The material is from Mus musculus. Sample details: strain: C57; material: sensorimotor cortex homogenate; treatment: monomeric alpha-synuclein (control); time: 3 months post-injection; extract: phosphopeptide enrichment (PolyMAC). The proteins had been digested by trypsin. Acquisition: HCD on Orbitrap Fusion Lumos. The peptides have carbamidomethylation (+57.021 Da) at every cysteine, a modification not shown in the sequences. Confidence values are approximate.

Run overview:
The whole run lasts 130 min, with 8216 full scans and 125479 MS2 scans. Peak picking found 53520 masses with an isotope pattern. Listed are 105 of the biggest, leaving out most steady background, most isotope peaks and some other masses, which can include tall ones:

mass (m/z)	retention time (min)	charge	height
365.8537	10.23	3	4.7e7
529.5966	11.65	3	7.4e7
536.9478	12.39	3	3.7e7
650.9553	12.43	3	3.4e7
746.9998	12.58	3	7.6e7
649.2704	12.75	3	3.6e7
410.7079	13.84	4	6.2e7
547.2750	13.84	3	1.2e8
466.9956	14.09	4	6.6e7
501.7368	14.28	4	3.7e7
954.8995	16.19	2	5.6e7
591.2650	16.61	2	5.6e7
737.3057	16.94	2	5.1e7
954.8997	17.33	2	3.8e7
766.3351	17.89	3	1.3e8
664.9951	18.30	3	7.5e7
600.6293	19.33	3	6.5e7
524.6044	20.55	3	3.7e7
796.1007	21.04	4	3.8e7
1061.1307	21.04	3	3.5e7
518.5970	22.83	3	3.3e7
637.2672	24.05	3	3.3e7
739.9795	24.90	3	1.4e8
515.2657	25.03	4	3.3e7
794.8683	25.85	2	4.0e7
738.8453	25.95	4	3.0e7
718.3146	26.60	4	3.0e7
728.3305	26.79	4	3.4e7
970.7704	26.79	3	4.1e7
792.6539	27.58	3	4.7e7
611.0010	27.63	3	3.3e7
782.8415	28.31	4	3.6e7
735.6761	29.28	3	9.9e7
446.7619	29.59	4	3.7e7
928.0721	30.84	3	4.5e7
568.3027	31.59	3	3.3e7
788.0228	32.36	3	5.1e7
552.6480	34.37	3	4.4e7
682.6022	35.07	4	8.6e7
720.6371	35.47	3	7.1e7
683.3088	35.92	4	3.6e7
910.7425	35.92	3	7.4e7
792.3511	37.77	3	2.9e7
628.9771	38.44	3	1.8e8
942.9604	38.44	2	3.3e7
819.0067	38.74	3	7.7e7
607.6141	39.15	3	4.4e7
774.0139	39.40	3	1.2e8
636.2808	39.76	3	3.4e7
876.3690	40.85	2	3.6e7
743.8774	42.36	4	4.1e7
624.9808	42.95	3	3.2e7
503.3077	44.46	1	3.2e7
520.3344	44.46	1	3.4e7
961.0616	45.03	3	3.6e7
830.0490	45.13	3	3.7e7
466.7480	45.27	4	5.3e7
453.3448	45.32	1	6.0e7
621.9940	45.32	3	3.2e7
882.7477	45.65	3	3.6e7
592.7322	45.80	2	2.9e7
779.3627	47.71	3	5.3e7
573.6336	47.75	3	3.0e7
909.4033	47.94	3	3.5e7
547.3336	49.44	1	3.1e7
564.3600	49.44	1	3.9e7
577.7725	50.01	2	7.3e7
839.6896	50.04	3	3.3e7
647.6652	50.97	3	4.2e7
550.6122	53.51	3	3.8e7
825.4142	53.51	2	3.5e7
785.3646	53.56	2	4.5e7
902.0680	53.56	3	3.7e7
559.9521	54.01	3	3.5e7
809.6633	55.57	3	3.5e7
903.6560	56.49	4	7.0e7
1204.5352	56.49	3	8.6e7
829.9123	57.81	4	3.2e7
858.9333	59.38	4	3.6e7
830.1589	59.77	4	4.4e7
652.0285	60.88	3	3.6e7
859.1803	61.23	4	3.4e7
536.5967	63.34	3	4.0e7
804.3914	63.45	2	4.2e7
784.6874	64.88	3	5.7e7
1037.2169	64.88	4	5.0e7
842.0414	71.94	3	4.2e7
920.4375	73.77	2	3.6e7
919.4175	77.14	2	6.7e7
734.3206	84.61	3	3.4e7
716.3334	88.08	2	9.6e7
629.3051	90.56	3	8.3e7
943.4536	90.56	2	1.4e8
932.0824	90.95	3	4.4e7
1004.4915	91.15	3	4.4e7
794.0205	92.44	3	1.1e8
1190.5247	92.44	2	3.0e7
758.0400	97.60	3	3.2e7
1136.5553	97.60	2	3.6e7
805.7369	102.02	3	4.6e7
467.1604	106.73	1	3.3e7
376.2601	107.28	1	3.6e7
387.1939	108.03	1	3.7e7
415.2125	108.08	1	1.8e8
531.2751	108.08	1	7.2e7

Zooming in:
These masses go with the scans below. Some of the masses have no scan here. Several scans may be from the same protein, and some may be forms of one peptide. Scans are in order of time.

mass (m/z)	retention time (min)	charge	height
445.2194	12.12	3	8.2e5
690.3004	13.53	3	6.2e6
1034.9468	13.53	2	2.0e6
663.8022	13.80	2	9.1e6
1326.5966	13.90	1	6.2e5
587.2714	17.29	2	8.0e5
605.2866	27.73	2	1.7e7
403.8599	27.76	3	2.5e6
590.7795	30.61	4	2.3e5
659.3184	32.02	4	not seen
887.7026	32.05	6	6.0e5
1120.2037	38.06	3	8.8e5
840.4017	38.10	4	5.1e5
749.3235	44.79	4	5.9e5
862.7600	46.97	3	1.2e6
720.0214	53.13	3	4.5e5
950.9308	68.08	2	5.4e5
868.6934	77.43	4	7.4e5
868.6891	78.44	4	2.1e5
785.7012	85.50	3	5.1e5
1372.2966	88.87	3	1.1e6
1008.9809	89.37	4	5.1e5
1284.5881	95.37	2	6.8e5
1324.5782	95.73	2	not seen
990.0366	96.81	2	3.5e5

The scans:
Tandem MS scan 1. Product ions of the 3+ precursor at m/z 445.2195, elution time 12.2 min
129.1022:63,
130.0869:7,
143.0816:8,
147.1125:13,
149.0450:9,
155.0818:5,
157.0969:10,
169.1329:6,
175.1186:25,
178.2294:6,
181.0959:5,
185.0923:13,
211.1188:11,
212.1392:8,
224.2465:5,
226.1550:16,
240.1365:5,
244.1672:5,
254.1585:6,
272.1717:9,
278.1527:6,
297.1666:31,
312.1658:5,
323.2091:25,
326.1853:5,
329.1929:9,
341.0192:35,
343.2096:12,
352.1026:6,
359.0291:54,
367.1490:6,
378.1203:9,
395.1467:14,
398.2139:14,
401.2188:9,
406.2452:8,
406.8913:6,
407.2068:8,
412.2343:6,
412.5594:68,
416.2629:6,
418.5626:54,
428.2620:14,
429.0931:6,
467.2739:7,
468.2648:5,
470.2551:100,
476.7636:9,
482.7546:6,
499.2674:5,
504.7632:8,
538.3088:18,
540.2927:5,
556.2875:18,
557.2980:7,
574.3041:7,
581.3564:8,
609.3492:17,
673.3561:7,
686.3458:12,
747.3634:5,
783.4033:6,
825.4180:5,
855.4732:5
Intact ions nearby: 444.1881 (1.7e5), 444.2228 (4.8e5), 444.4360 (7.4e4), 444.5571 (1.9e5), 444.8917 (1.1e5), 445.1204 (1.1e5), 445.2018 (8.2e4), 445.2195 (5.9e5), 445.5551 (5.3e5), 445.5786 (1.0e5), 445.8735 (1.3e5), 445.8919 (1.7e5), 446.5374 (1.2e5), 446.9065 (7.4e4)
Peak annotations: 175.1186 [y(1)], 272.1717 [y(2)], 329.1929 [y(3)], 428.2620 [y(4)], 557.2980 [y(5)], 686.3458 [y(6)], 470.2551 [y(8)^2+], 395.1467 [b(3)], 254.1585 [y(2)-H2O], 312.1658 [y(3)-NH3], 825.4180 [y(7)-NH3], 504.7632 [y(9)-H3PO4^2+], 211.1188 [b(2)-NH3], 297.1666 [b(3)-H3PO4], 378.1203 [b(3)-NH3], 482.7546 [b(9)-H3PO4^2+], 367.1490 [a(3)], 412.5594 [p-H3PO4^3+]
Interpretation: ARS[Phospho]PREEVGPR
Reliability: 99%
Source protein: SRC kinase signaling inhibitor 1 (Srcin1, Q9QWI6)

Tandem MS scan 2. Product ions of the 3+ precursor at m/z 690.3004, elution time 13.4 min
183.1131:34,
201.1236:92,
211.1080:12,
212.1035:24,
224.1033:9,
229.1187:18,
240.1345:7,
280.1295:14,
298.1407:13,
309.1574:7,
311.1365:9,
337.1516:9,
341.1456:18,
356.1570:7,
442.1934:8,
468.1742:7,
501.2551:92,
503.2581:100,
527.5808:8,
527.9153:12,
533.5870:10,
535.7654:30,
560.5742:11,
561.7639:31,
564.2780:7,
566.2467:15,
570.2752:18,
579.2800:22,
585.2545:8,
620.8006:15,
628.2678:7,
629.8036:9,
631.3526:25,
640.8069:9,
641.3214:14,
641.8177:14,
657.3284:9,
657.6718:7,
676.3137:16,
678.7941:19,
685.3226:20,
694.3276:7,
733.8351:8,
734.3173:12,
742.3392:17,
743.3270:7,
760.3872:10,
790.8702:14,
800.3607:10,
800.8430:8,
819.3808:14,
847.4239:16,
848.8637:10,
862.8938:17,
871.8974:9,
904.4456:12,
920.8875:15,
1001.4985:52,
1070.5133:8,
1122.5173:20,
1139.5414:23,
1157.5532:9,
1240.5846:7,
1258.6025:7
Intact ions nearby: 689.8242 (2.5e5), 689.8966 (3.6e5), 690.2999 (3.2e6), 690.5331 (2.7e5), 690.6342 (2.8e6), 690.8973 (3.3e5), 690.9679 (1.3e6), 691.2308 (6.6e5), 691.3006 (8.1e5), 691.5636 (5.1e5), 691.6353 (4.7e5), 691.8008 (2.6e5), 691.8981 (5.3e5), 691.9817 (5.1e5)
Peak annotations: 503.2581 [y(5)], 631.3526 [y(6)], 760.3872 [y(7)], 847.4239 [y(8)], 904.4456 [y(9)], 1001.4985 [y(10)], 501.2551 [y(10)^2+], 628.2678 [y(12)^2+], 678.7941 [y(13)^2+], 743.3270 [y(14)^2+], 848.8637 [y(16)^2+], 585.2545 [y(17)^3+], 920.8875 [y(18)^2+], 229.1187 [b(2)], 1070.5133 [y(11)-H3PO4], 535.7654 [y(11)-H3PO4^2+], 1157.5532 [y(12)-H3PO4], 579.2800 [y(12)-H3PO4^2+], 1258.6025 [y(13)-H3PO4], 629.8036 [y(13)-H3PO4^2+], 694.3276 [y(14)-H3PO4^2+], 734.3173 [y(14)-H2O^2+], 871.8974 [y(18)-H3PO4^2+], 211.1080 [b(2)-H2O], 298.1407 [b(3)-H2O], 201.1236 [a(2)], 212.1035 [internal PN], 341.1456 [internal PNE], 356.1570 [internal SGPN], 442.1934 [internal PNET]
Interpretation: EVSGPNETSS[Phospho]PGSEKPSGSR
Reliability: 98%
Source protein: SRC kinase signaling inhibitor 1 (Srcin1, Q9QWI6)

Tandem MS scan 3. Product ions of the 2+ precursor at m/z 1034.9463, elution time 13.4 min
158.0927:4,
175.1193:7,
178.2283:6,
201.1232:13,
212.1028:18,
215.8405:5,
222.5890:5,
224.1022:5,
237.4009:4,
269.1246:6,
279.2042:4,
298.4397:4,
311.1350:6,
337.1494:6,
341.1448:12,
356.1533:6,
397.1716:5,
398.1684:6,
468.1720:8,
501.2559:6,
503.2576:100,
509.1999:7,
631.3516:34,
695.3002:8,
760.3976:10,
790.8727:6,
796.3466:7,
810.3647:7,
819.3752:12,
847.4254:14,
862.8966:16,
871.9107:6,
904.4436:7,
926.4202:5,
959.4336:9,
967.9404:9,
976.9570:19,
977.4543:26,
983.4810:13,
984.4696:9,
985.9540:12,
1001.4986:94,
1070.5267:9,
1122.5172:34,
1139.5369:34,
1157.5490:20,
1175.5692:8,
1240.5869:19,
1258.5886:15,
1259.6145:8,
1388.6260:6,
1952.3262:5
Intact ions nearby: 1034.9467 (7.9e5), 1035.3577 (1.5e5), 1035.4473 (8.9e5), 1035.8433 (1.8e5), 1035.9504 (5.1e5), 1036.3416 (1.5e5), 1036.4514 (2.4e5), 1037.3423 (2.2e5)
Same neutral mass as scan 2, in a different charge state and at about the same time. The peaks in common include scan 2's y(5), y(6), y(7), y(8), y(9), y(10) and y(10)^2+.
Peak annotations: 175.1193 [y(1)], 503.2576 [y(5)], 631.3516 [y(6)], 760.3976 [y(7)], 847.4254 [y(8)], 904.4436 [y(9)], 1001.4986 [y(10)], 501.2559 [y(10)^2+], 158.0927 [y(1)-NH3], 983.4810 [y(10)-H2O], 984.4696 [y(10)-NH3], 1070.5267 [y(11)-H3PO4], 1157.5490 [y(12)-H3PO4], 1258.5886 [y(13)-H3PO4], 871.9107 [y(18)-H3PO4^2+], 695.3002 [b(7)-H2O], 796.3466 [b(8)-H2O], 201.1232 [a(2)], 985.9540 [p-H3PO4^2+], 212.1028 [internal PN], 269.1246 [internal GPN], 341.1448 [internal PNE], 356.1533 [internal SGPN], 398.1684 [internal GPNE]
Interpretation: EVSGPNETSS[Phospho]PGSEKPSGSR
Reliability: 95%
Source protein: SRC kinase signaling inhibitor 1 (Srcin1, Q9QWI6)

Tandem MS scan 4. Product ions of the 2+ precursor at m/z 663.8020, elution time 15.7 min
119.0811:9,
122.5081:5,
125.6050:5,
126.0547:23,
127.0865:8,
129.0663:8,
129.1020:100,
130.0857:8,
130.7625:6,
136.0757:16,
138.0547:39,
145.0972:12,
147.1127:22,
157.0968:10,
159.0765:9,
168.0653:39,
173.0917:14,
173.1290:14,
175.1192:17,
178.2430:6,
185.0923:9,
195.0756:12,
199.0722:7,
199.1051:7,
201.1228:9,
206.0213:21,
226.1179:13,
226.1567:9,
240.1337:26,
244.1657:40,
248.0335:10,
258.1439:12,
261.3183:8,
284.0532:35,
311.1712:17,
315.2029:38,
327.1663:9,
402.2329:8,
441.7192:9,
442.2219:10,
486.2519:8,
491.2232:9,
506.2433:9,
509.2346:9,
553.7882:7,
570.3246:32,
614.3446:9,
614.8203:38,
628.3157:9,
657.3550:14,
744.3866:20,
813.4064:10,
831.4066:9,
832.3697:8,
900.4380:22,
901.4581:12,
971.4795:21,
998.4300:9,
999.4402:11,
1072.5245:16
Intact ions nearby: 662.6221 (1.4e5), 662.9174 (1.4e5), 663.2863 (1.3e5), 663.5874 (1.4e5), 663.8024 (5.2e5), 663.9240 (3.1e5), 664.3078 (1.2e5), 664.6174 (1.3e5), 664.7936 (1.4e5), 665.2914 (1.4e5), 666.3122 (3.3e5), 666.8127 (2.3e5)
Peak annotations: 147.1127 [y(1)], 244.1657 [y(2)], 315.2029 [y(3)], 402.2329 [y(4)], 570.3246 [y(6)], 657.3550 [y(7)], 744.3866 [y(8)], 998.4300 [y(10)], 157.0968 [b(2)], 258.1439 [b(3)], 130.0857 [y(1)-NH3], 226.1567 [y(2)-H2O], 813.4064 [y(9)-H2O], 900.4380 [y(10)-H3PO4], 971.4795 [y(11)-H3PO4], 1072.5245 [y(12)-H3PO4], 240.1337 [b(3)-H2O], 311.1712 [b(4)-H2O], 129.1020 [a(2)], 145.0972 [internal TA-CO], 159.0765 [internal AS], 173.0917 [internal TA], 173.1290 [internal VT-CO], 185.0923 [internal SP], 201.1228 [internal VT], 327.1663 [internal PASA], 999.4402 [y(10) 13C]
Interpretation: GVTAS[Phospho]SSSPASAPK
Reliability: 85%
Alternatives: GVTASS[Phospho]SSPASAPK (prob. 10%)
Too few site-determining ions to place the modification firmly.
Source protein: Neural cell adhesion molecule 1 (Ncam1, P13595)

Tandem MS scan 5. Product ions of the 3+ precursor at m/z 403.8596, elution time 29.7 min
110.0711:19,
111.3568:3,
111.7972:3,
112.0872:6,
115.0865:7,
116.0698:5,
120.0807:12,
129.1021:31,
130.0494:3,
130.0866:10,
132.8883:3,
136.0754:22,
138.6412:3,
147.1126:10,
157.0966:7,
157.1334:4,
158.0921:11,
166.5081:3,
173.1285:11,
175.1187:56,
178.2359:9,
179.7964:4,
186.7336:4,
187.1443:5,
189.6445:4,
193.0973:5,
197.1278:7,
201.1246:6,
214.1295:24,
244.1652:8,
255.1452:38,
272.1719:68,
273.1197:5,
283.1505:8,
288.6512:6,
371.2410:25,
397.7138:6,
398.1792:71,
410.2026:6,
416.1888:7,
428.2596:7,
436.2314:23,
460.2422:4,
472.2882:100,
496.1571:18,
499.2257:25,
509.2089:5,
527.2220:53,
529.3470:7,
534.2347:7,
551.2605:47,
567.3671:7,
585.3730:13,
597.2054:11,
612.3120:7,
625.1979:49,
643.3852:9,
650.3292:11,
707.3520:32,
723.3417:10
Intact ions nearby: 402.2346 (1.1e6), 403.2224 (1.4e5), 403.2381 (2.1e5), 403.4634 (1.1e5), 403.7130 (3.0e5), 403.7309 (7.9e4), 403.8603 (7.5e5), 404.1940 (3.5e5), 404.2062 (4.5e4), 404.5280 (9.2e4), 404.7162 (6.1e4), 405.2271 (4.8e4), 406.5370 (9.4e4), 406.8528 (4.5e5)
Peak annotations: 175.1187 [y(1)], 272.1719 [y(2)], 371.2410 [y(3)], 472.2882 [y(4)], 585.3730 [y(5)], 214.1295 [b(2)], 496.1571 [b(4)], 625.1979 [b(5)], 158.0921 [y(1)-NH3], 255.1452 [y(2)-NH3], 567.3671 [y(5)-H2O], 283.1505 [b(3)-H3PO4], 527.2220 [b(5)-H3PO4], 597.2054 [a(5)], 398.1792 [p-NH3^3+], 173.1285 [internal TV-CO], 197.1278 [internal VP], 201.1246 [internal TV], 112.0872 [imm. R-NH3]
Interpretation: RGS[Phospho]DELTVPR
Reliability: 99%
Source protein: SRC kinase signaling inhibitor 1 (Srcin1, Q9QWI6)

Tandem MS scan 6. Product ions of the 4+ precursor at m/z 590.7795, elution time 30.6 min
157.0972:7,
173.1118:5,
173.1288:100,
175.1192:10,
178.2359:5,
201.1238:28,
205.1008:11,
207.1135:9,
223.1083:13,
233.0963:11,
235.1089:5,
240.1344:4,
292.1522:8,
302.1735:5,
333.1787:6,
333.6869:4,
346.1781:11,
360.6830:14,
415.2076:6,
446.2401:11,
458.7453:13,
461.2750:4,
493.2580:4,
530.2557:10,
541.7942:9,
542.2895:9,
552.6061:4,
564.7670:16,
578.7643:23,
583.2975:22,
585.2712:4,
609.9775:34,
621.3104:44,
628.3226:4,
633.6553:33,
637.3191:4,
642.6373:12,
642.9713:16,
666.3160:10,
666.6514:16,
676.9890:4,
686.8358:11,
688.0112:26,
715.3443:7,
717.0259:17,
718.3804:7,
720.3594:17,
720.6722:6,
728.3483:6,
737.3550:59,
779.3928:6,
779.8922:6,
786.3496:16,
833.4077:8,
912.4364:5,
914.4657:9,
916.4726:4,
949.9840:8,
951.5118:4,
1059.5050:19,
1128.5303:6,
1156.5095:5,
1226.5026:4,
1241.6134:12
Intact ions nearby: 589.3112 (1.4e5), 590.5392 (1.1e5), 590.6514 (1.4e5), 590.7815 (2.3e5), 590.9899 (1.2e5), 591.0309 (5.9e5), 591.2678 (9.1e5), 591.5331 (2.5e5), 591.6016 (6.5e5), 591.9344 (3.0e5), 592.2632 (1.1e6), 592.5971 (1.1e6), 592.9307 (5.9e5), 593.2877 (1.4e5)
Peak annotations: 175.1192 [y(1)], 446.2401 [y(4)], 583.2975 [y(5)], 292.1522 [y(5)^2+], 720.3594 [y(6)], 360.6830 [y(6)^2+], 916.4726 [y(8)], 458.7453 [y(8)^2+], 642.6373 [y(18)^3+], 666.3160 [y(19)^3+], 720.6722 [y(20)^3+], 201.1238 [b(2)], 493.2580 [y(9)-H3PO4^2+], 779.3928 [y(15)-H3PO4^2+], 914.4657 [y(18)-H3PO4^2+], 949.9840 [y(19)-H3PO4^2+], 346.1781 [b(3)-H2O], 173.1288 [a(2)], 542.2895 [internal PVHHA], 642.9713 [y(18)^3+ 13C], 666.6514 [y(19)^3+ 13C], 779.8922 [y(15)-H3PO4^2+ 13C]
Interpretation: LSYAGGRPPSYAGS[Phospho]PVHHAAER
Reliability: 85%
Source protein: SRC kinase signaling inhibitor 1 (Srcin1, Q9QWI6)

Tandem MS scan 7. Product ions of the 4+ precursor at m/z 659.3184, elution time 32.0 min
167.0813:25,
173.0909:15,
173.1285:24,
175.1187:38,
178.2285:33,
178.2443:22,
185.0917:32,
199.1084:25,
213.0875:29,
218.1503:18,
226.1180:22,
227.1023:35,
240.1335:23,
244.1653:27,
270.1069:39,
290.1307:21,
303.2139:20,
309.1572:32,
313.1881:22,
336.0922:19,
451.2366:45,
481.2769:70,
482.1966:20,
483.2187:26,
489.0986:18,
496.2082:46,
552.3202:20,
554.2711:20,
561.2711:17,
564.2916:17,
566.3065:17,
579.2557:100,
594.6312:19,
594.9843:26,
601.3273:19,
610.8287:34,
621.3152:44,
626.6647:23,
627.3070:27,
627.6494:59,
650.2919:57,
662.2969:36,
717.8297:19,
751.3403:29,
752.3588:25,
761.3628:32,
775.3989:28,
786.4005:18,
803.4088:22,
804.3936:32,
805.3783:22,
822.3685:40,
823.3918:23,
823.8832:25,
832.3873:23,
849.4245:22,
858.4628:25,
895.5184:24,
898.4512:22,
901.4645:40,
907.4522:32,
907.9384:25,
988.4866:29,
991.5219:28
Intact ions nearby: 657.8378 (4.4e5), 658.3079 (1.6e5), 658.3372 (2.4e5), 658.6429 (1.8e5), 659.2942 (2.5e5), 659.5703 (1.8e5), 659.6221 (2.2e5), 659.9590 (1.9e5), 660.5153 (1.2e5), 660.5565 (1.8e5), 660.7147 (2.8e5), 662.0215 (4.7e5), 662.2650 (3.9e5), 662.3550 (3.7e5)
Peak annotations: 244.1653 [y(2)], 482.1966 [y(4)], 579.2557 [y(5)], 290.1307 [y(5)^2+], 650.2919 [y(6)], 751.3403 [y(7)], 270.1069 [b(3)], 496.2082 [b(5)], 822.3685 [b(8)], 313.1881 [y(3)-H3PO4], 481.2769 [y(5)-H3PO4], 552.3202 [y(6)-H3PO4], 849.4245 [y(17)-H2O^2+], 898.4512 [y(18)-NH3^2+], 240.1335 [internal APA], 309.1572 [internal NPP]
Interpretation: GPDPEPTQPGTVKNPPEAATAPAS[Phospho]PK
Reliability: 90%
Source protein: Neural cell adhesion molecule 1 (Ncam1, P13595)

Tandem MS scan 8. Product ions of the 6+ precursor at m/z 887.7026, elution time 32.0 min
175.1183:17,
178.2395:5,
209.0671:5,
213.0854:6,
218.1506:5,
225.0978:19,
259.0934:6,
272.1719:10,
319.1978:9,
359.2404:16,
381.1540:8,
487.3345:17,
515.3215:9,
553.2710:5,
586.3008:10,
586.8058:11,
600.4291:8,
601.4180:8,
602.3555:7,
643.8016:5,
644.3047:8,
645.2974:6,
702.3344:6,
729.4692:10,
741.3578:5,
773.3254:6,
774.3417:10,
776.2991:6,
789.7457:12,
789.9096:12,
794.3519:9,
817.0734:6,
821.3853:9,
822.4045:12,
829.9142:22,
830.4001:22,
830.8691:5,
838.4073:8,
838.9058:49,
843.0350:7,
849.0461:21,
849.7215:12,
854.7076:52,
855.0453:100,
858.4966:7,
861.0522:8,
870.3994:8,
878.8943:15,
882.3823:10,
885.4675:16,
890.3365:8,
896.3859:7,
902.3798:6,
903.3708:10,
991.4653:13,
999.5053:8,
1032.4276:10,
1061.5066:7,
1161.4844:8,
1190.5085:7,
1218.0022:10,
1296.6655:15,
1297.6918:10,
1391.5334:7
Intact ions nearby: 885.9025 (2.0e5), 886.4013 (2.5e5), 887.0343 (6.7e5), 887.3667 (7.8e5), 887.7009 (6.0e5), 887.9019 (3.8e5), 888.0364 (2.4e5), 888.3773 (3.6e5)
Peak annotations: nothing assigned
Interpretation: none found

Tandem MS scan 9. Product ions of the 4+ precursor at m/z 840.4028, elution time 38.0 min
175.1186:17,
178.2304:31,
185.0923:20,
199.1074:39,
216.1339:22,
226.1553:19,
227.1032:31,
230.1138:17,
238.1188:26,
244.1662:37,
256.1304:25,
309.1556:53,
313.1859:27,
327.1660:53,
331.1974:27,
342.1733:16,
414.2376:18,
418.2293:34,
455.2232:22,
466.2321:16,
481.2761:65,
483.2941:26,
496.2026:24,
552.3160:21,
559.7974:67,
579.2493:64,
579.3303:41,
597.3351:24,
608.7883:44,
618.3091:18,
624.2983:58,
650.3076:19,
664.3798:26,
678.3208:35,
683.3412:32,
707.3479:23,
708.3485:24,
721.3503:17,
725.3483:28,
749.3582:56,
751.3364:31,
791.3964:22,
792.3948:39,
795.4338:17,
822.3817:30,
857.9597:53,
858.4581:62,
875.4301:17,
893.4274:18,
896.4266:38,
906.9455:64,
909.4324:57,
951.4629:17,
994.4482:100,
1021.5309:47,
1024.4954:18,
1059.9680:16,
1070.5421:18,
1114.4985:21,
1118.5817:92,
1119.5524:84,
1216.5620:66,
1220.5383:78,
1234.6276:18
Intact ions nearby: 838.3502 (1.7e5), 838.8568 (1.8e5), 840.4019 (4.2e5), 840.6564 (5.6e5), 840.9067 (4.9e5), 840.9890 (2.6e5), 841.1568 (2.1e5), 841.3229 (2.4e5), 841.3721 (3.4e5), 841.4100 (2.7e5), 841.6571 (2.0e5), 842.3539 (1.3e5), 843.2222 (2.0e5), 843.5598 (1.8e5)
Against scan 7, the neutral mass is about 724.34 Da heavier. The peaks in common include scan 7's y(2), y(5) and y(7). Moved by the same mass: that scan's b(3) to 994.4482 (b(10) here), b(5) to 1220.5383 (b(12) here).
Peak annotations: 244.1662 [y(2)], 579.2493 [y(5)], 751.3364 [y(7)], 822.3817 [y(8)], 893.4274 [y(9)], 1216.5620 [y(12)], 608.7883 [y(12)^2+], 906.9455 [y(18)^2+], 496.2026 [b(5)], 725.3483 [b(7)], 994.4482 [b(10)], 1220.5383 [b(12)], 226.1553 [y(2)-H2O], 313.1859 [y(3)-H3PO4], 481.2761 [y(5)-H3PO4], 552.3160 [y(6)-H3PO4], 795.4338 [y(9)-H3PO4], 1021.5309 [y(11)-H3PO4], 1118.5817 [y(12)-H3PO4], 559.7974 [y(12)-H3PO4^2+], 721.3503 [y(14)-NH3^2+], 857.9597 [y(18)-H3PO4^2+], 707.3479 [b(7)-H2O], 650.3076 [b(13)-H2O^2+], 185.0923 [internal PS], 199.1074 [internal PT], 227.1032 [internal PE], 230.1138 [internal TQ], 238.1188 [internal APS-H2O], 256.1304 [internal APS], 309.1556 [internal NPP], 327.1660 [internal PTQ], 414.2376 [internal PSTK], 466.2321 [internal PPEAA], 483.2941 [internal PGTVK], 597.3351 [internal PGTVKN], 858.4581 [y(18)-H3PO4^2+ 13C]
Interpretation: [Gln->pyro-Glu]-QEAPSTKGPDPEPTQPGTVKNPPEAATAPAS[Phospho]PK
Reliability: 90%
Source protein: Neural cell adhesion molecule 1 (Ncam1, P13595)

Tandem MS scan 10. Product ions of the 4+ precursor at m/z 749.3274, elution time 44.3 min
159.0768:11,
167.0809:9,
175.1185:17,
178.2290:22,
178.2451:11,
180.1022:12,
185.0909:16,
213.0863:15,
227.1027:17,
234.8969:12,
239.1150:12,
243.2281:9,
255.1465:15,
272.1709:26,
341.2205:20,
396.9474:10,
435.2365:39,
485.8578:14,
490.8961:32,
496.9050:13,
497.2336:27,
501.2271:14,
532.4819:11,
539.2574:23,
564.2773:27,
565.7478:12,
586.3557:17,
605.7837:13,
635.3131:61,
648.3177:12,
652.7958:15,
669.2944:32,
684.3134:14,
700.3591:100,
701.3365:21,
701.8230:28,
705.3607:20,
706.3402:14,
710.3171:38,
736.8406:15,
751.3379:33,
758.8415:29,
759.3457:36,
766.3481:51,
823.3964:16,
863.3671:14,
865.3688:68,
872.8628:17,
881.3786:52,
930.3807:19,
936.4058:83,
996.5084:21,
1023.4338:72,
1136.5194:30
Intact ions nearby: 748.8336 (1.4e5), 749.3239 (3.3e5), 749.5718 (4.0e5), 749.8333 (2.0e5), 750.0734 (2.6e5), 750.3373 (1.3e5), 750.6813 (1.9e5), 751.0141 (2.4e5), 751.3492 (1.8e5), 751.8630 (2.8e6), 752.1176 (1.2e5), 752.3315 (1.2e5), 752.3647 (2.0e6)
Peak annotations: 175.1185 [y(1)], 272.1709 [y(2)], 435.2365 [y(3)], 564.2773 [y(4)], 635.3131 [y(5)], 865.3688 [y(7)], 936.4058 [y(8)], 1023.4338 [y(9)], 1136.5194 [y(10)], 213.0863 [b(2)], 669.2944 [b(7)], 766.3481 [b(8)], 881.3786 [b(9)], 255.1465 [y(2)-NH3], 863.3671 [b(9)-H2O], 710.3171 [b(14)-H3PO4^2+], 758.8415 [b(15)-H3PO4^2+], 185.0909 [a(2)], 159.0768 [internal SA], 227.1027 [internal EP], 759.3457 [b(15)-H3PO4^2+ 13C]
Interpretation: DPGGRGEPDPERSS[Phospho]PPM[Oxidation]LSADDAEYPR
Reliability: 70%
Alternatives: DPGGRGEPDPERS[Phospho]SPPM[Oxidation]LSADDAEYPR (prob. 20%)
Too few site-determining ions to place the modification firmly.
Source protein: SRC kinase signaling inhibitor 1 (Srcin1, Q9QWI6)

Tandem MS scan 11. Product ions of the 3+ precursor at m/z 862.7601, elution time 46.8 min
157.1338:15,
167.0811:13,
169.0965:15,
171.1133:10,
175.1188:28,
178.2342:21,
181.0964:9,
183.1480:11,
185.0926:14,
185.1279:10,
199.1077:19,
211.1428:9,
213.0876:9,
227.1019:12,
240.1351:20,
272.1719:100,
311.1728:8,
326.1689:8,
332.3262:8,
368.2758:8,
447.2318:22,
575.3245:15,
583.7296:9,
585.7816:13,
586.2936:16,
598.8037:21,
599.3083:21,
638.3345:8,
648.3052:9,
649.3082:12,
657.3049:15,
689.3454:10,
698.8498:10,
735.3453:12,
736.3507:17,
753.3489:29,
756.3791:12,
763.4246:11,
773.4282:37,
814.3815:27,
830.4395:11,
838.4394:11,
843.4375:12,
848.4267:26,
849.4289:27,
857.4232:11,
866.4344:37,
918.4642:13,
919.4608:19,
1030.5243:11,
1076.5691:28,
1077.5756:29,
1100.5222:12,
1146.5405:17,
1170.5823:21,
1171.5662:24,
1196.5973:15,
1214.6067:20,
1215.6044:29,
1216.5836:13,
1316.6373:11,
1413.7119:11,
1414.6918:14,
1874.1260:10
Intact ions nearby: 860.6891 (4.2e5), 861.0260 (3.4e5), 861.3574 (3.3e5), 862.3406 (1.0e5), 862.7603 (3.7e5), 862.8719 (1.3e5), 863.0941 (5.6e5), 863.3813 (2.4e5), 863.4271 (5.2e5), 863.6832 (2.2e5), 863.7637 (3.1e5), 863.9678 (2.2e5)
Peak annotations: 175.1188 [y(1)], 447.2318 [y(4)], 575.3245 [y(5)], 773.4282 [y(7)], 185.1279 [b(2)], 753.3489 [b(7)], 866.4344 [b(8)], 1076.5691 [b(10)], 1030.5243 [y(10)-H3PO4], 1214.6067 [y(12)-H3PO4], 648.3052 [b(6)-H2O], 735.3453 [b(7)-H2O], 848.4267 [b(8)-H2O], 157.1338 [a(2)], 838.4394 [a(8)], 849.4289 [b(8)-H2O 13C], 1077.5756 [b(10) 13C], 1215.6044 [y(12)-H3PO4 13C]
Interpretation: ALEQSHSLPLPTPSSTS[Phospho]PTKGNTR
Reliability: 70%
Alternatives: ALEQSHSLPLPTPSS[Phospho]TSPTKGNTR (prob. 10%)
Too few site-determining ions to place the modification firmly.
Source protein: Guanine nucleotide exchange factor DBS (Mcf2l, Q64096)

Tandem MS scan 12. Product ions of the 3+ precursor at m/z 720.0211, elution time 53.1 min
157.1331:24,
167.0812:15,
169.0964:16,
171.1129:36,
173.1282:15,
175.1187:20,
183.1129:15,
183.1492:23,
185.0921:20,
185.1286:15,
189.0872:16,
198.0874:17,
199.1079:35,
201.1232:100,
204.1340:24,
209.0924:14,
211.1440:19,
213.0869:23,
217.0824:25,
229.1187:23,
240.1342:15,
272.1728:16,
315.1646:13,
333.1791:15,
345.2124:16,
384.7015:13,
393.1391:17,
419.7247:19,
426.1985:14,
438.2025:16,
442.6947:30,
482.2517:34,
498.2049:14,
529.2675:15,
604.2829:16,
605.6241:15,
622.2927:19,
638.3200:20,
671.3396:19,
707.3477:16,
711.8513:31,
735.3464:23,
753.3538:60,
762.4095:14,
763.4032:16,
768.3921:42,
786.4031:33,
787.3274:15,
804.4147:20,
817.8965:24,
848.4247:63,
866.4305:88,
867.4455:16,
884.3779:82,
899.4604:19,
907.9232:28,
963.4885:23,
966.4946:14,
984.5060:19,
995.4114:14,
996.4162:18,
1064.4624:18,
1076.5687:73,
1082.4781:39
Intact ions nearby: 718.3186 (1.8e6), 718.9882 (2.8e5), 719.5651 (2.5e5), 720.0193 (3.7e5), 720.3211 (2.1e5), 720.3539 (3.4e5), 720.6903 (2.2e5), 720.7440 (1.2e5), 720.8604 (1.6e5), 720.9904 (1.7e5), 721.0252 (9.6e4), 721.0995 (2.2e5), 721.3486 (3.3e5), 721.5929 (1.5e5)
Peak annotations: 345.2124 [y(3)], 787.3274 [y(7)], 884.3779 [y(8)], 442.6947 [y(8)^2+], 1082.4781 [y(10)], 185.1286 [b(2)], 529.2675 [b(5)], 753.3538 [b(7)], 866.4305 [b(8)], 963.4885 [b(9)], 482.2517 [b(9)^2+], 1076.5687 [b(10)], 786.4031 [y(8)-H3PO4], 984.5060 [y(10)-H3PO4], 1064.4624 [y(10)-H2O], 735.3464 [b(7)-H2O], 848.4247 [b(8)-H2O], 157.1331 [a(2)], 167.0812 [internal PS-H2O], 171.1129 [internal PT-CO], 173.1282 [internal SL-CO], 183.1129 [internal SL-H2O], 183.1492 [internal LP-CO], 185.0921 [internal PS], 189.0872 [internal ST], 199.1079 [internal PT], 201.1232 [internal SL], 211.1440 [internal LP]
Interpretation: ALEQSHSLPLPTPSSTS[Phospho]PTK
Reliability: 60%
Alternatives: ALEQSHSLPLPTPSST[Phospho]SPTK (prob. 10%); ALEQSHSLPLPTPSS[Phospho]TSPTK (prob. 10%)
Too few site-determining ions to place the modification firmly.
Source protein: Guanine nucleotide exchange factor DBS (Mcf2l, Q64096)

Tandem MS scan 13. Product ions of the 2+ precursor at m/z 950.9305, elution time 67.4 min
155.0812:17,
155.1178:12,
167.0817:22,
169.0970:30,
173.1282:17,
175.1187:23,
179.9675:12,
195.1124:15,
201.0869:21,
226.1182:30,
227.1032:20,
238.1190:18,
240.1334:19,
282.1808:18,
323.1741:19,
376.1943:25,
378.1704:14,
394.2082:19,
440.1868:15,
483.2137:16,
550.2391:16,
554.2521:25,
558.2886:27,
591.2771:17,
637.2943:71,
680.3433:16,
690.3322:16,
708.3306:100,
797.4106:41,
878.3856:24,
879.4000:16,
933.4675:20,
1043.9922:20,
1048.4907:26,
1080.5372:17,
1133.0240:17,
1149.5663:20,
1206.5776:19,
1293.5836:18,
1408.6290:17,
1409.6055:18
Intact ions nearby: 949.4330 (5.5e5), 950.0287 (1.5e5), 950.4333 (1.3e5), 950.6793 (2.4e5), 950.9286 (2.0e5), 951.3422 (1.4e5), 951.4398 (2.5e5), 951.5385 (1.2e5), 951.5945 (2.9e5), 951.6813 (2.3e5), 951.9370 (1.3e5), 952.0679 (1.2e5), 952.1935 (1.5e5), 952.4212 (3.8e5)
Peak annotations: 175.1187 [y(1)], 376.1943 [y(3)], 878.3856 [y(7)], 1048.4907 [y(9)], 1293.5836 [y(12)], 1408.6290 [y(13)], 282.1808 [b(3)-H3PO4]
Interpretation: VLS[Phospho]LDSGTVACLNDSNR
Reliability: 90%
Source protein: Pecanex-like protein 1 (Pcnx1, Q9QYC1)

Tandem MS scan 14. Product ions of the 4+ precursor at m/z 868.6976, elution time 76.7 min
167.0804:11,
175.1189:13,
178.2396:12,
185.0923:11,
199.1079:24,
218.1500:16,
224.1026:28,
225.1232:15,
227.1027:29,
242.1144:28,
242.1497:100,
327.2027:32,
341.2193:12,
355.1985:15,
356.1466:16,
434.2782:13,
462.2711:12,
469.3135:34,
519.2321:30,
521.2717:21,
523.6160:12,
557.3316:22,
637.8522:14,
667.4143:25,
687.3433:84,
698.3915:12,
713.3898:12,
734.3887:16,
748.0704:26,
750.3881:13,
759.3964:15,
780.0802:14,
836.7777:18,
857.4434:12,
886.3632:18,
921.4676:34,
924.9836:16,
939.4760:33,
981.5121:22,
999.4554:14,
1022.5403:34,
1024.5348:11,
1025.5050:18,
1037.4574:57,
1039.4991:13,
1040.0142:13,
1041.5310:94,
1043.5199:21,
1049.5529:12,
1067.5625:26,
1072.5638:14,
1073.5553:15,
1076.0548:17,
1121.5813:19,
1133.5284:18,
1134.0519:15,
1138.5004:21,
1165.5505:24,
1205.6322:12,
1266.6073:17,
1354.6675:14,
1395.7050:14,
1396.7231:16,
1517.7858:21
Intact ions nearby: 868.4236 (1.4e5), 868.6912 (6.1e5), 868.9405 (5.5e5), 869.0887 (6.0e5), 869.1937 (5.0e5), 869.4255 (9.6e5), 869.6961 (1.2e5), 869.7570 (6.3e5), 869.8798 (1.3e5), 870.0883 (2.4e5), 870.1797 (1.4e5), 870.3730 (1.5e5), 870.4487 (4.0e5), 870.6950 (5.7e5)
Peak annotations: 175.1189 [y(1)], 687.3433 [y(7)], 857.4434 [y(9)], 1041.5310 [y(11)], 521.2717 [y(11)^2+], 1395.7050 [y(15)], 698.3915 [b(6)], 637.8522 [b(12)^2+], 1072.5638 [b(10)-H2O], 1073.5553 [b(10)-NH3], 1517.7858 [b(15)-H3PO4], 759.3964 [b(15)-H3PO4^2+], 224.1026 [internal PSG-H2O], 242.1144 [internal PSG], 355.1985 [internal GLPS], 462.2711 [internal PPPGL]
Interpretation: RLNNLSPASHLASSS[Phospho]PPPGLPSGLPSGLPSGSPSR
Reliability: 35%
Alternatives: RLNNLSPASHLAS[Phospho]SSPPPGLPSGLPSGLPSGSPSR (prob. 10%); RLNNLSPASHLASS[Phospho]SPPPGLPSGLPSGLPSGSPSR (prob. 10%); RLNNLSPAS[Phospho]HLASSSPPPGLPSGLPSGLPSGSPSR (prob. 5%)
Too few site-determining ions to place the modification firmly.
Source protein: SRC kinase signaling inhibitor 1 (Srcin1, Q9QWI6), if the peptide is right

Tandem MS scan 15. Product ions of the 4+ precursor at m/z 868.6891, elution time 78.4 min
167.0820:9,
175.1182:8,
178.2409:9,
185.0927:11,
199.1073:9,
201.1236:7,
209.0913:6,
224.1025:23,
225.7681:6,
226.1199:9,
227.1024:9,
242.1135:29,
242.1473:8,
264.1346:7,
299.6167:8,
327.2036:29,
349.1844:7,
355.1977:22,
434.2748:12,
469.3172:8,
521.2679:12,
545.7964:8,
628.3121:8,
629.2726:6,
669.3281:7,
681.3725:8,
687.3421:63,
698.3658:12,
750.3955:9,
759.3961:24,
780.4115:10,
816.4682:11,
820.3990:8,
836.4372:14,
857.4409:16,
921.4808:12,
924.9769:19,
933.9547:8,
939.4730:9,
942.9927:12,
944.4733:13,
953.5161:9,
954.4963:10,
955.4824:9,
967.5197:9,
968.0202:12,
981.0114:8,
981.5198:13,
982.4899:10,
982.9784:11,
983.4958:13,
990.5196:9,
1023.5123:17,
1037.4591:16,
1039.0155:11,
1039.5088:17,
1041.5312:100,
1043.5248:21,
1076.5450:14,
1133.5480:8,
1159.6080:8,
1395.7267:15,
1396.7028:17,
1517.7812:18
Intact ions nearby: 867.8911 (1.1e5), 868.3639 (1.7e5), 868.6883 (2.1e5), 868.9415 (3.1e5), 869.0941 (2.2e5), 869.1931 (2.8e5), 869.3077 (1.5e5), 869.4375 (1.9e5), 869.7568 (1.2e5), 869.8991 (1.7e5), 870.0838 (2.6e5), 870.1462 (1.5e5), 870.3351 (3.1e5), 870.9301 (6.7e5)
Peak annotations: 175.1182 [y(1)], 687.3421 [y(7)], 857.4409 [y(9)], 944.4733 [y(10)], 1041.5312 [y(11)], 521.2679 [y(11)^2+], 1395.7267 [y(15)], 698.3658 [y(15)^2+], 953.5161 [b(9)], 545.7964 [b(10)^2+], 681.3725 [b(13)^2+], 982.4899 [b(19)^2+], 1039.0155 [b(20)^2+], 990.5196 [b(30)^3+], 669.3281 [y(7)-H2O], 1023.5123 [y(11)-H2O], 1517.7812 [b(15)-H3PO4], 759.3961 [b(15)-H3PO4^2+], 224.1025 [internal PSG-H2O], 242.1135 [internal PSG], 349.1844 [internal PPPG], 355.1977 [internal GLPS], 1039.5088 [b(20)^2+ 13C]
Interpretation: RLNNLSPASHLASSS[Phospho]PPPGLPSGLPSGLPSGSPSR
Reliability: 45%
Alternatives: RLNNLSPASHLAS[Phospho]SSPPPGLPSGLPSGLPSGSPSR (prob. 25%); RLNNLSPASHLASS[Phospho]SPPPGLPSGLPSGLPSGSPSR (prob. 15%)
Too few site-determining ions to place the modification firmly.
Source protein: SRC kinase signaling inhibitor 1 (Srcin1, Q9QWI6)

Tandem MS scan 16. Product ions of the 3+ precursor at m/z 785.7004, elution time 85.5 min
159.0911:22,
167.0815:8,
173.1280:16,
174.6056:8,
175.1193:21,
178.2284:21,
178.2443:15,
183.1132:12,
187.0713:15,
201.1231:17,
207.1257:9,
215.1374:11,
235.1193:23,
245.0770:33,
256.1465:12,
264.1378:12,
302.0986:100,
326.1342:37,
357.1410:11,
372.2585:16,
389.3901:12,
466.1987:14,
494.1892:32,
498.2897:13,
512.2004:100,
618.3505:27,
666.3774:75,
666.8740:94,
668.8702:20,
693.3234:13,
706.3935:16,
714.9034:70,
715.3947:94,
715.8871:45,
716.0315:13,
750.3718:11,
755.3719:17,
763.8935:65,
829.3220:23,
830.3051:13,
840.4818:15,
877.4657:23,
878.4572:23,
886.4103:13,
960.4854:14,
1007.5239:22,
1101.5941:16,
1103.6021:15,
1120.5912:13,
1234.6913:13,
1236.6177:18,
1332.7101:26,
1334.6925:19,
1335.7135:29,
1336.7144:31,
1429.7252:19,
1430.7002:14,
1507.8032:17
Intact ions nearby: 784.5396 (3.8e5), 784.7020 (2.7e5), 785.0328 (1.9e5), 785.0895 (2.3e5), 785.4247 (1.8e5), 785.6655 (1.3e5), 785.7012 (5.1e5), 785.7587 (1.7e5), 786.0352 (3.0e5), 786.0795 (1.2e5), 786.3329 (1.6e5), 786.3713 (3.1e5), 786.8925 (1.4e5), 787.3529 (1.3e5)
Peak annotations: 372.2585 [y(3)], 1007.5239 [y(8)], 1429.7252 [y(12)], 763.8935 [y(13)^2+], 326.1342 [b(3)], 512.2004 [b(5)], 829.3220 [b(7)], 1234.6913 [y(11)-H3PO4], 666.3774 [y(12)-H3PO4^2+], 714.9034 [y(13)-H3PO4^2+], 755.3719 [y(13)-NH3^2+], 494.1892 [b(5)-H2O], 183.1132 [a(2)], 302.0986 [internal DEG], 159.0911 [imm. W], 666.8740 [y(12)-H3PO4^2+ 13C]
Interpretation: [Gln->pyro-Glu]-QVDEGMWPPPNNLLNQS[Phospho]PKK
Reliability: 90%
Source protein: SRC kinase signaling inhibitor 1 (Srcin1, Q9QWI6)

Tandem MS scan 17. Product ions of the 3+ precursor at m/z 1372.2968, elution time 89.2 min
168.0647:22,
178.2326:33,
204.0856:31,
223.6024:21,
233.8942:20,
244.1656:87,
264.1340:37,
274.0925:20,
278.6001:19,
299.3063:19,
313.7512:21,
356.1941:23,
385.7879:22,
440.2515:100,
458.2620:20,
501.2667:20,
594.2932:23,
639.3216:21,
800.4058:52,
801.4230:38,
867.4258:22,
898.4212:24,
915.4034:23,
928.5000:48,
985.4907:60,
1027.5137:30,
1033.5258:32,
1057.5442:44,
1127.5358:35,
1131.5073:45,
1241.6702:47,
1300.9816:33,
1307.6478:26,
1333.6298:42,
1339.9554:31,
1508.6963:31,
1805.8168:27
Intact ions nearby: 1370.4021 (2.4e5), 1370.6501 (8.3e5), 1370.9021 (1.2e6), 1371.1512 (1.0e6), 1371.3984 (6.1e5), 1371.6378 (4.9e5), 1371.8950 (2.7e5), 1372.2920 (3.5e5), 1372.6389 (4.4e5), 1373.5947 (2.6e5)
Peak annotations: 244.1656 [y(2)], 501.2667 [y(4)], 800.4058 [y(7)], 928.5000 [y(8)], 1057.5442 [y(9)], 1241.6702 [y(11)], 985.4907 [y(17)^2+], 458.2620 [b(4)], 1131.5073 [b(10)], 440.2515 [b(4)-H2O], 1033.5258 [b(10)-H3PO4], 639.3216 [b(12)-H3PO4^2+]
Interpretation: KLESPPPS[Phospho]TNPFLEDETT[Phospho]PEMEELALEKGELEQPK via the M+2 peak
Reliability: 35%
Alternatives: KLES[Phospho]PPPSTNPFLEDETT[Phospho]PEMEELALEKGELEQPK via the M+2 peak (prob. 30%); KLESPPPS[Phospho]TNPFLEDET[Phospho]TPEMEELALEKGELEQPK via the M+2 peak (prob. 10%); KLES[Phospho]PPPSTNPFLEDET[Phospho]TPEMEELALEKGELEQPK via the M+2 peak (prob. 5%)
Too few site-determining ions to place the modification firmly.
Source protein: Vacuolar protein sorting-associated protein 53 homolog (Vps53, Q8CCB4), if the peptide is right

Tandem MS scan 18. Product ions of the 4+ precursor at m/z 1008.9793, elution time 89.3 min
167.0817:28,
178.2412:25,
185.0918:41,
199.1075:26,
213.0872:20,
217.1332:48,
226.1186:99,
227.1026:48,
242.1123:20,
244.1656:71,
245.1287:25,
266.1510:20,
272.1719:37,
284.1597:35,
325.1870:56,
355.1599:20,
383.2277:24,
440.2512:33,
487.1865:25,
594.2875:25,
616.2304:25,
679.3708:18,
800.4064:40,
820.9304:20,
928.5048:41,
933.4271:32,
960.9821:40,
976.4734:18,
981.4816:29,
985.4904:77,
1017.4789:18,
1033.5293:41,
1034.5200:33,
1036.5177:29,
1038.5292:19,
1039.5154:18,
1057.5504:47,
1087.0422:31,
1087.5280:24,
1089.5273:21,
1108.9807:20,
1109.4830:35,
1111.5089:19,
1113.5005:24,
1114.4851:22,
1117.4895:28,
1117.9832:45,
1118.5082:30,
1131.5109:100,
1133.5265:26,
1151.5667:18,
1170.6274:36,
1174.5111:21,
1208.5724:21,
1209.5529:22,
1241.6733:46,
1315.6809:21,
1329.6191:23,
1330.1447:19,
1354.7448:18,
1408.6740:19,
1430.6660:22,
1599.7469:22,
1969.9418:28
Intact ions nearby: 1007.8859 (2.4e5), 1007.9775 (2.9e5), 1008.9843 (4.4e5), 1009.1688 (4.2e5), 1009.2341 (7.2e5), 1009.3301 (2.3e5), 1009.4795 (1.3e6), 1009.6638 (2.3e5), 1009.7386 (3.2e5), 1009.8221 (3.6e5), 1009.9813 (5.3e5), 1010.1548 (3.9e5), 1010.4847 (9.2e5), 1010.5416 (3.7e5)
Peak annotations: 244.1656 [y(2)], 800.4064 [y(7)], 928.5048 [y(8)], 1057.5504 [y(9)], 1170.6274 [y(10)], 1241.6733 [y(11)], 1354.7448 [y(12)], 1969.9418 [y(17)], 985.4904 [y(17)^2+], 1208.5724 [y(21)^2+], 1329.6191 [y(23)^2+], 1133.5265 [y(30)^3+], 1017.4789 [b(9)], 1131.5109 [b(10)], 976.4734 [y(17)-H2O^2+], 440.2512 [b(4)-H3PO4], 1033.5293 [b(10)-H3PO4], 1113.5005 [b(10)-H2O], 1114.4851 [b(10)-NH3], 1599.7469 [b(14)-H2O], 355.1599 [internal EQP], 487.1865 [internal PEME], 594.2875 [internal PPPSTN], 616.2304 [internal PEMEE]
Interpretation: KLES[Phospho]PPPSTNPFLEDETTPEMEELALEKGELEQPK
Reliability: 85%
Source protein: Vacuolar protein sorting-associated protein 53 homolog (Vps53, Q8CCB4)

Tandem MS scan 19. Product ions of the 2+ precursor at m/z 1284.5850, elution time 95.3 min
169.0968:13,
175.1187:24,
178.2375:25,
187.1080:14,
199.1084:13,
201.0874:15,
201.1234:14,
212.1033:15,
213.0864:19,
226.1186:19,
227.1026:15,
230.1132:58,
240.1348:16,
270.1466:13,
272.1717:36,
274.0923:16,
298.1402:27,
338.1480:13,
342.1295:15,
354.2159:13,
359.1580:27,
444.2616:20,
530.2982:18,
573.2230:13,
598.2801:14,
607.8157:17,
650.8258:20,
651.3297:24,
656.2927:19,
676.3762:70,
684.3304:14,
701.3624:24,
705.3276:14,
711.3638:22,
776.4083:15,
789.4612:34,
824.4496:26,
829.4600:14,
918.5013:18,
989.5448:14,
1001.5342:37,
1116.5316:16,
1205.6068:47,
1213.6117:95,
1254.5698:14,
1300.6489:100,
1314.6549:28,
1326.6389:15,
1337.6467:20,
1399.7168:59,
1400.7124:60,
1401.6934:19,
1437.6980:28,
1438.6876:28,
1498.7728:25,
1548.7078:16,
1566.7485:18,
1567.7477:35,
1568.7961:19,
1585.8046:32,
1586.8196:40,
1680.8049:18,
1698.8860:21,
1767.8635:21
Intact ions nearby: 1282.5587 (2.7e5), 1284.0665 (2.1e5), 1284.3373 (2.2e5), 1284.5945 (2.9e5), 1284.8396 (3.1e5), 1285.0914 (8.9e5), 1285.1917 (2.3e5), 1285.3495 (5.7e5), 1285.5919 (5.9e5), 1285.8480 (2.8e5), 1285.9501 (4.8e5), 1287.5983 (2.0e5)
Peak annotations: 175.1187 [y(1)], 676.3762 [y(6)], 789.4612 [y(7)], 918.5013 [y(8)], 989.5448 [y(9)], 1205.6068 [y(11)], 1437.6980 [y(13)], 1566.7485 [y(14)], 201.1234 [b(2)]
Interpretation: LSY[Phospho]ASAESLETMSEAELPLGFSR
Reliability: 45%
Alternatives: LSYAS[Phospho]AESLETMSEAELPLGFSR (prob. 25%); LSYASAES[Phospho]LETMSEAELPLGFSR (prob. 15%)
Too few site-determining ions to place the modification firmly.
Source protein: SRC kinase signaling inhibitor 1 (Srcin1, Q9QWI6)

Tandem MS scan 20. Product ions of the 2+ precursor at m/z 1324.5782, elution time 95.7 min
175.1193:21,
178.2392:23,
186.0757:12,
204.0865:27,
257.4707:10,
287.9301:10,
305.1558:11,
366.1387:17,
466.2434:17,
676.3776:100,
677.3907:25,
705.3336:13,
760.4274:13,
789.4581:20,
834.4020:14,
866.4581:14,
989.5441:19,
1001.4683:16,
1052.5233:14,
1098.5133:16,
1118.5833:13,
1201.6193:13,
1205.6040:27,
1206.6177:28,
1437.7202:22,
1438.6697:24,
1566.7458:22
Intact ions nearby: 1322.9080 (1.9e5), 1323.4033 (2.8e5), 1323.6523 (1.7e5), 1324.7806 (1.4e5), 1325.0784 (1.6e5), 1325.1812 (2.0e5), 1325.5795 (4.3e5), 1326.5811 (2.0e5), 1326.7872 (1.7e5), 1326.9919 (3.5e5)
Peak annotations: 175.1193 [y(1)], 466.2434 [y(4)], 676.3776 [y(6)], 789.4581 [y(7)], 989.5441 [y(9)], 1118.5833 [y(10)], 1205.6040 [y(11)], 1437.7202 [y(13)], 1566.7458 [y(14)], 1206.6177 [y(11) 13C]
Interpretation: LS[Phospho]YAS[Phospho]AESLETMSEAELPLGFSR
Reliability: 25%
Alternatives: LS[Phospho]YASAES[Phospho]LETMSEAELPLGFSR (prob. 20%); LSYAS[Phospho]AES[Phospho]LETMSEAELPLGFSR (prob. 15%); LS[Phospho]Y[Phospho]ASAESLETMSEAELPLGFSR (prob. 10%)
Too few site-determining ions to place the modification firmly.
Source protein: SRC kinase signaling inhibitor 1 (Srcin1, Q9QWI6), if the peptide is right

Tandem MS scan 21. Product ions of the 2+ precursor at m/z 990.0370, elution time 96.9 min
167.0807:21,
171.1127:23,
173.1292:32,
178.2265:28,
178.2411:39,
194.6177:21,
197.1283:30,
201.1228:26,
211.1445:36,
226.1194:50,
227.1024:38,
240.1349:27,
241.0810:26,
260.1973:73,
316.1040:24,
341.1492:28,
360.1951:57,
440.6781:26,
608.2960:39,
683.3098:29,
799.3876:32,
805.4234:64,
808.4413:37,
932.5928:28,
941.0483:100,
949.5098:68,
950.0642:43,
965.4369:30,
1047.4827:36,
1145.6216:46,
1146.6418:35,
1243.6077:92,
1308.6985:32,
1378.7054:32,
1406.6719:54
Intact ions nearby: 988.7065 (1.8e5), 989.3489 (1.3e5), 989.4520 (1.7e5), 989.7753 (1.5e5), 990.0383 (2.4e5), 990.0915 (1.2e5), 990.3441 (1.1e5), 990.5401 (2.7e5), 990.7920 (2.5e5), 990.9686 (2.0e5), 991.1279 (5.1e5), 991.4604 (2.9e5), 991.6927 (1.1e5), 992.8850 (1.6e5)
Peak annotations: 260.1973 [y(2)], 1047.4827 [b(9)], 1243.6077 [b(11)], 1406.6719 [b(12)], 949.5098 [b(9)-H3PO4], 1145.6216 [b(11)-H3PO4], 1308.6985 [b(12)-H3PO4], 197.1283 [a(2)], 941.0483 [p-H3PO4^2+]
Interpretation: [Gln->pyro-Glu]-QILS[Phospho]ADLRSPVYLTVLK
Reliability: 65%
Alternatives: [Gln->pyro-Glu]-QILSADLRS[Phospho]PVYLTVLK (prob. 20%)
Too few site-determining ions to place the modification firmly.
Source protein: Puromycin-sensitive aminopeptidase (Npepps, Q11011)

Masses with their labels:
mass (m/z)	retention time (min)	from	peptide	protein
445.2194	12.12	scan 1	ARS[Phospho]PREEVGPR	Srcin1
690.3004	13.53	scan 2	EVSGPNETSS[Phospho]PGSEKPSGSR	Srcin1
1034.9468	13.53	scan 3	EVSGPNETSS[Phospho]PGSEKPSGSR	Srcin1
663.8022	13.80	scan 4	GVTAS[Phospho]SSSPASAPK (site uncertain)	Ncam1
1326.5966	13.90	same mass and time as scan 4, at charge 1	GVTAS[Phospho]SSSPASAPK (site uncertain)	Ncam1
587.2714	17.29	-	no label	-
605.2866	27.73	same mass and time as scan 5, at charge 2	RGS[Phospho]DELTVPR	Srcin1
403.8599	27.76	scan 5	RGS[Phospho]DELTVPR	Srcin1
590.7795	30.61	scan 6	LSYAGGRPPSYAGS[Phospho]PVHHAAER	Srcin1
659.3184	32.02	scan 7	GPDPEPTQPGTVKNPPEAATAPAS[Phospho]PK	Ncam1
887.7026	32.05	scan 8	no label	-
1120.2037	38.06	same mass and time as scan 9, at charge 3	[Gln->pyro-Glu]-QEAPSTKGPDPEPTQPGTVKNPPEAATAPAS[Phospho]PK	Ncam1
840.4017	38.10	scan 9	[Gln->pyro-Glu]-QEAPSTKGPDPEPTQPGTVKNPPEAATAPAS[Phospho]PK	Ncam1
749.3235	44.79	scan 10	DPGGRGEPDPERSS[Phospho]PPM[Oxidation]LSADDAEYPR (site uncertain)	Srcin1
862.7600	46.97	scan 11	ALEQSHSLPLPTPSSTS[Phospho]PTKGNTR (site uncertain)	Mcf2l
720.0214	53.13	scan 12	ALEQSHSLPLPTPSSTS[Phospho]PTK (site uncertain)	Mcf2l
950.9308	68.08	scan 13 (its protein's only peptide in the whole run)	VLS[Phospho]LDSGTVACLNDSNR	Pcnx1 (rests on one peptide)
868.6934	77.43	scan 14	RLNNLSPASHLASSS[Phospho]PPPGLPSGLPSGLPSGSPSR (only a guess)	Srcin1, if the peptide is right
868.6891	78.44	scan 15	RLNNLSPASHLASSS[Phospho]PPPGLPSGLPSGLPSGSPSR (site uncertain)	Srcin1
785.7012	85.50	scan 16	[Gln->pyro-Glu]-QVDEGMWPPPNNLLNQS[Phospho]PKK	Srcin1
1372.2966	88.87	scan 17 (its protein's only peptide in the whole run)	KLESPPPS[Phospho]TNPFLEDETT[Phospho]PEMEELALEKGELEQPK via the M+2 peak (only a guess)	Vps53, if the peptide is right (rests on one peptide)
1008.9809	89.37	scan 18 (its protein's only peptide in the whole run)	KLES[Phospho]PPPSTNPFLEDETTPEMEELALEKGELEQPK	Vps53 (rests on one peptide)
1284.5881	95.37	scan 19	LSY[Phospho]ASAESLETMSEAELPLGFSR (site uncertain)	Srcin1
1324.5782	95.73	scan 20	LS[Phospho]YAS[Phospho]AESLETMSEAELPLGFSR (only a guess)	Srcin1, if the peptide is right
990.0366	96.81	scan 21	[Gln->pyro-Glu]-QILS[Phospho]ADLRSPVYLTVLK (site uncertain)	Npepps

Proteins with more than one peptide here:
- Scans 1, 2, 3, 5, 6, 10, 15, 16 and 19: 8 peptides of SRC kinase signaling inhibitor 1 (Srcin1, Q9QWI6). These scans cover residues 23-60, 204-226, 361-395, 398-419, 895-914, 1052-1061 and 1213-1232 of its 1250 residues. Scans 14 and 20 may belong here too.
- Scans 4, 7 and 9: 3 peptides of Neural cell adhesion molecule 1 (Ncam1, P13595). These scans cover residues 880-893 and 975-1007 of its 1115 residues.
- Scans 11 and 12: 2 peptides of Guanine nucleotide exchange factor DBS (Mcf2l, Q64096). These scans cover residues 960-983 of its 1149 residues.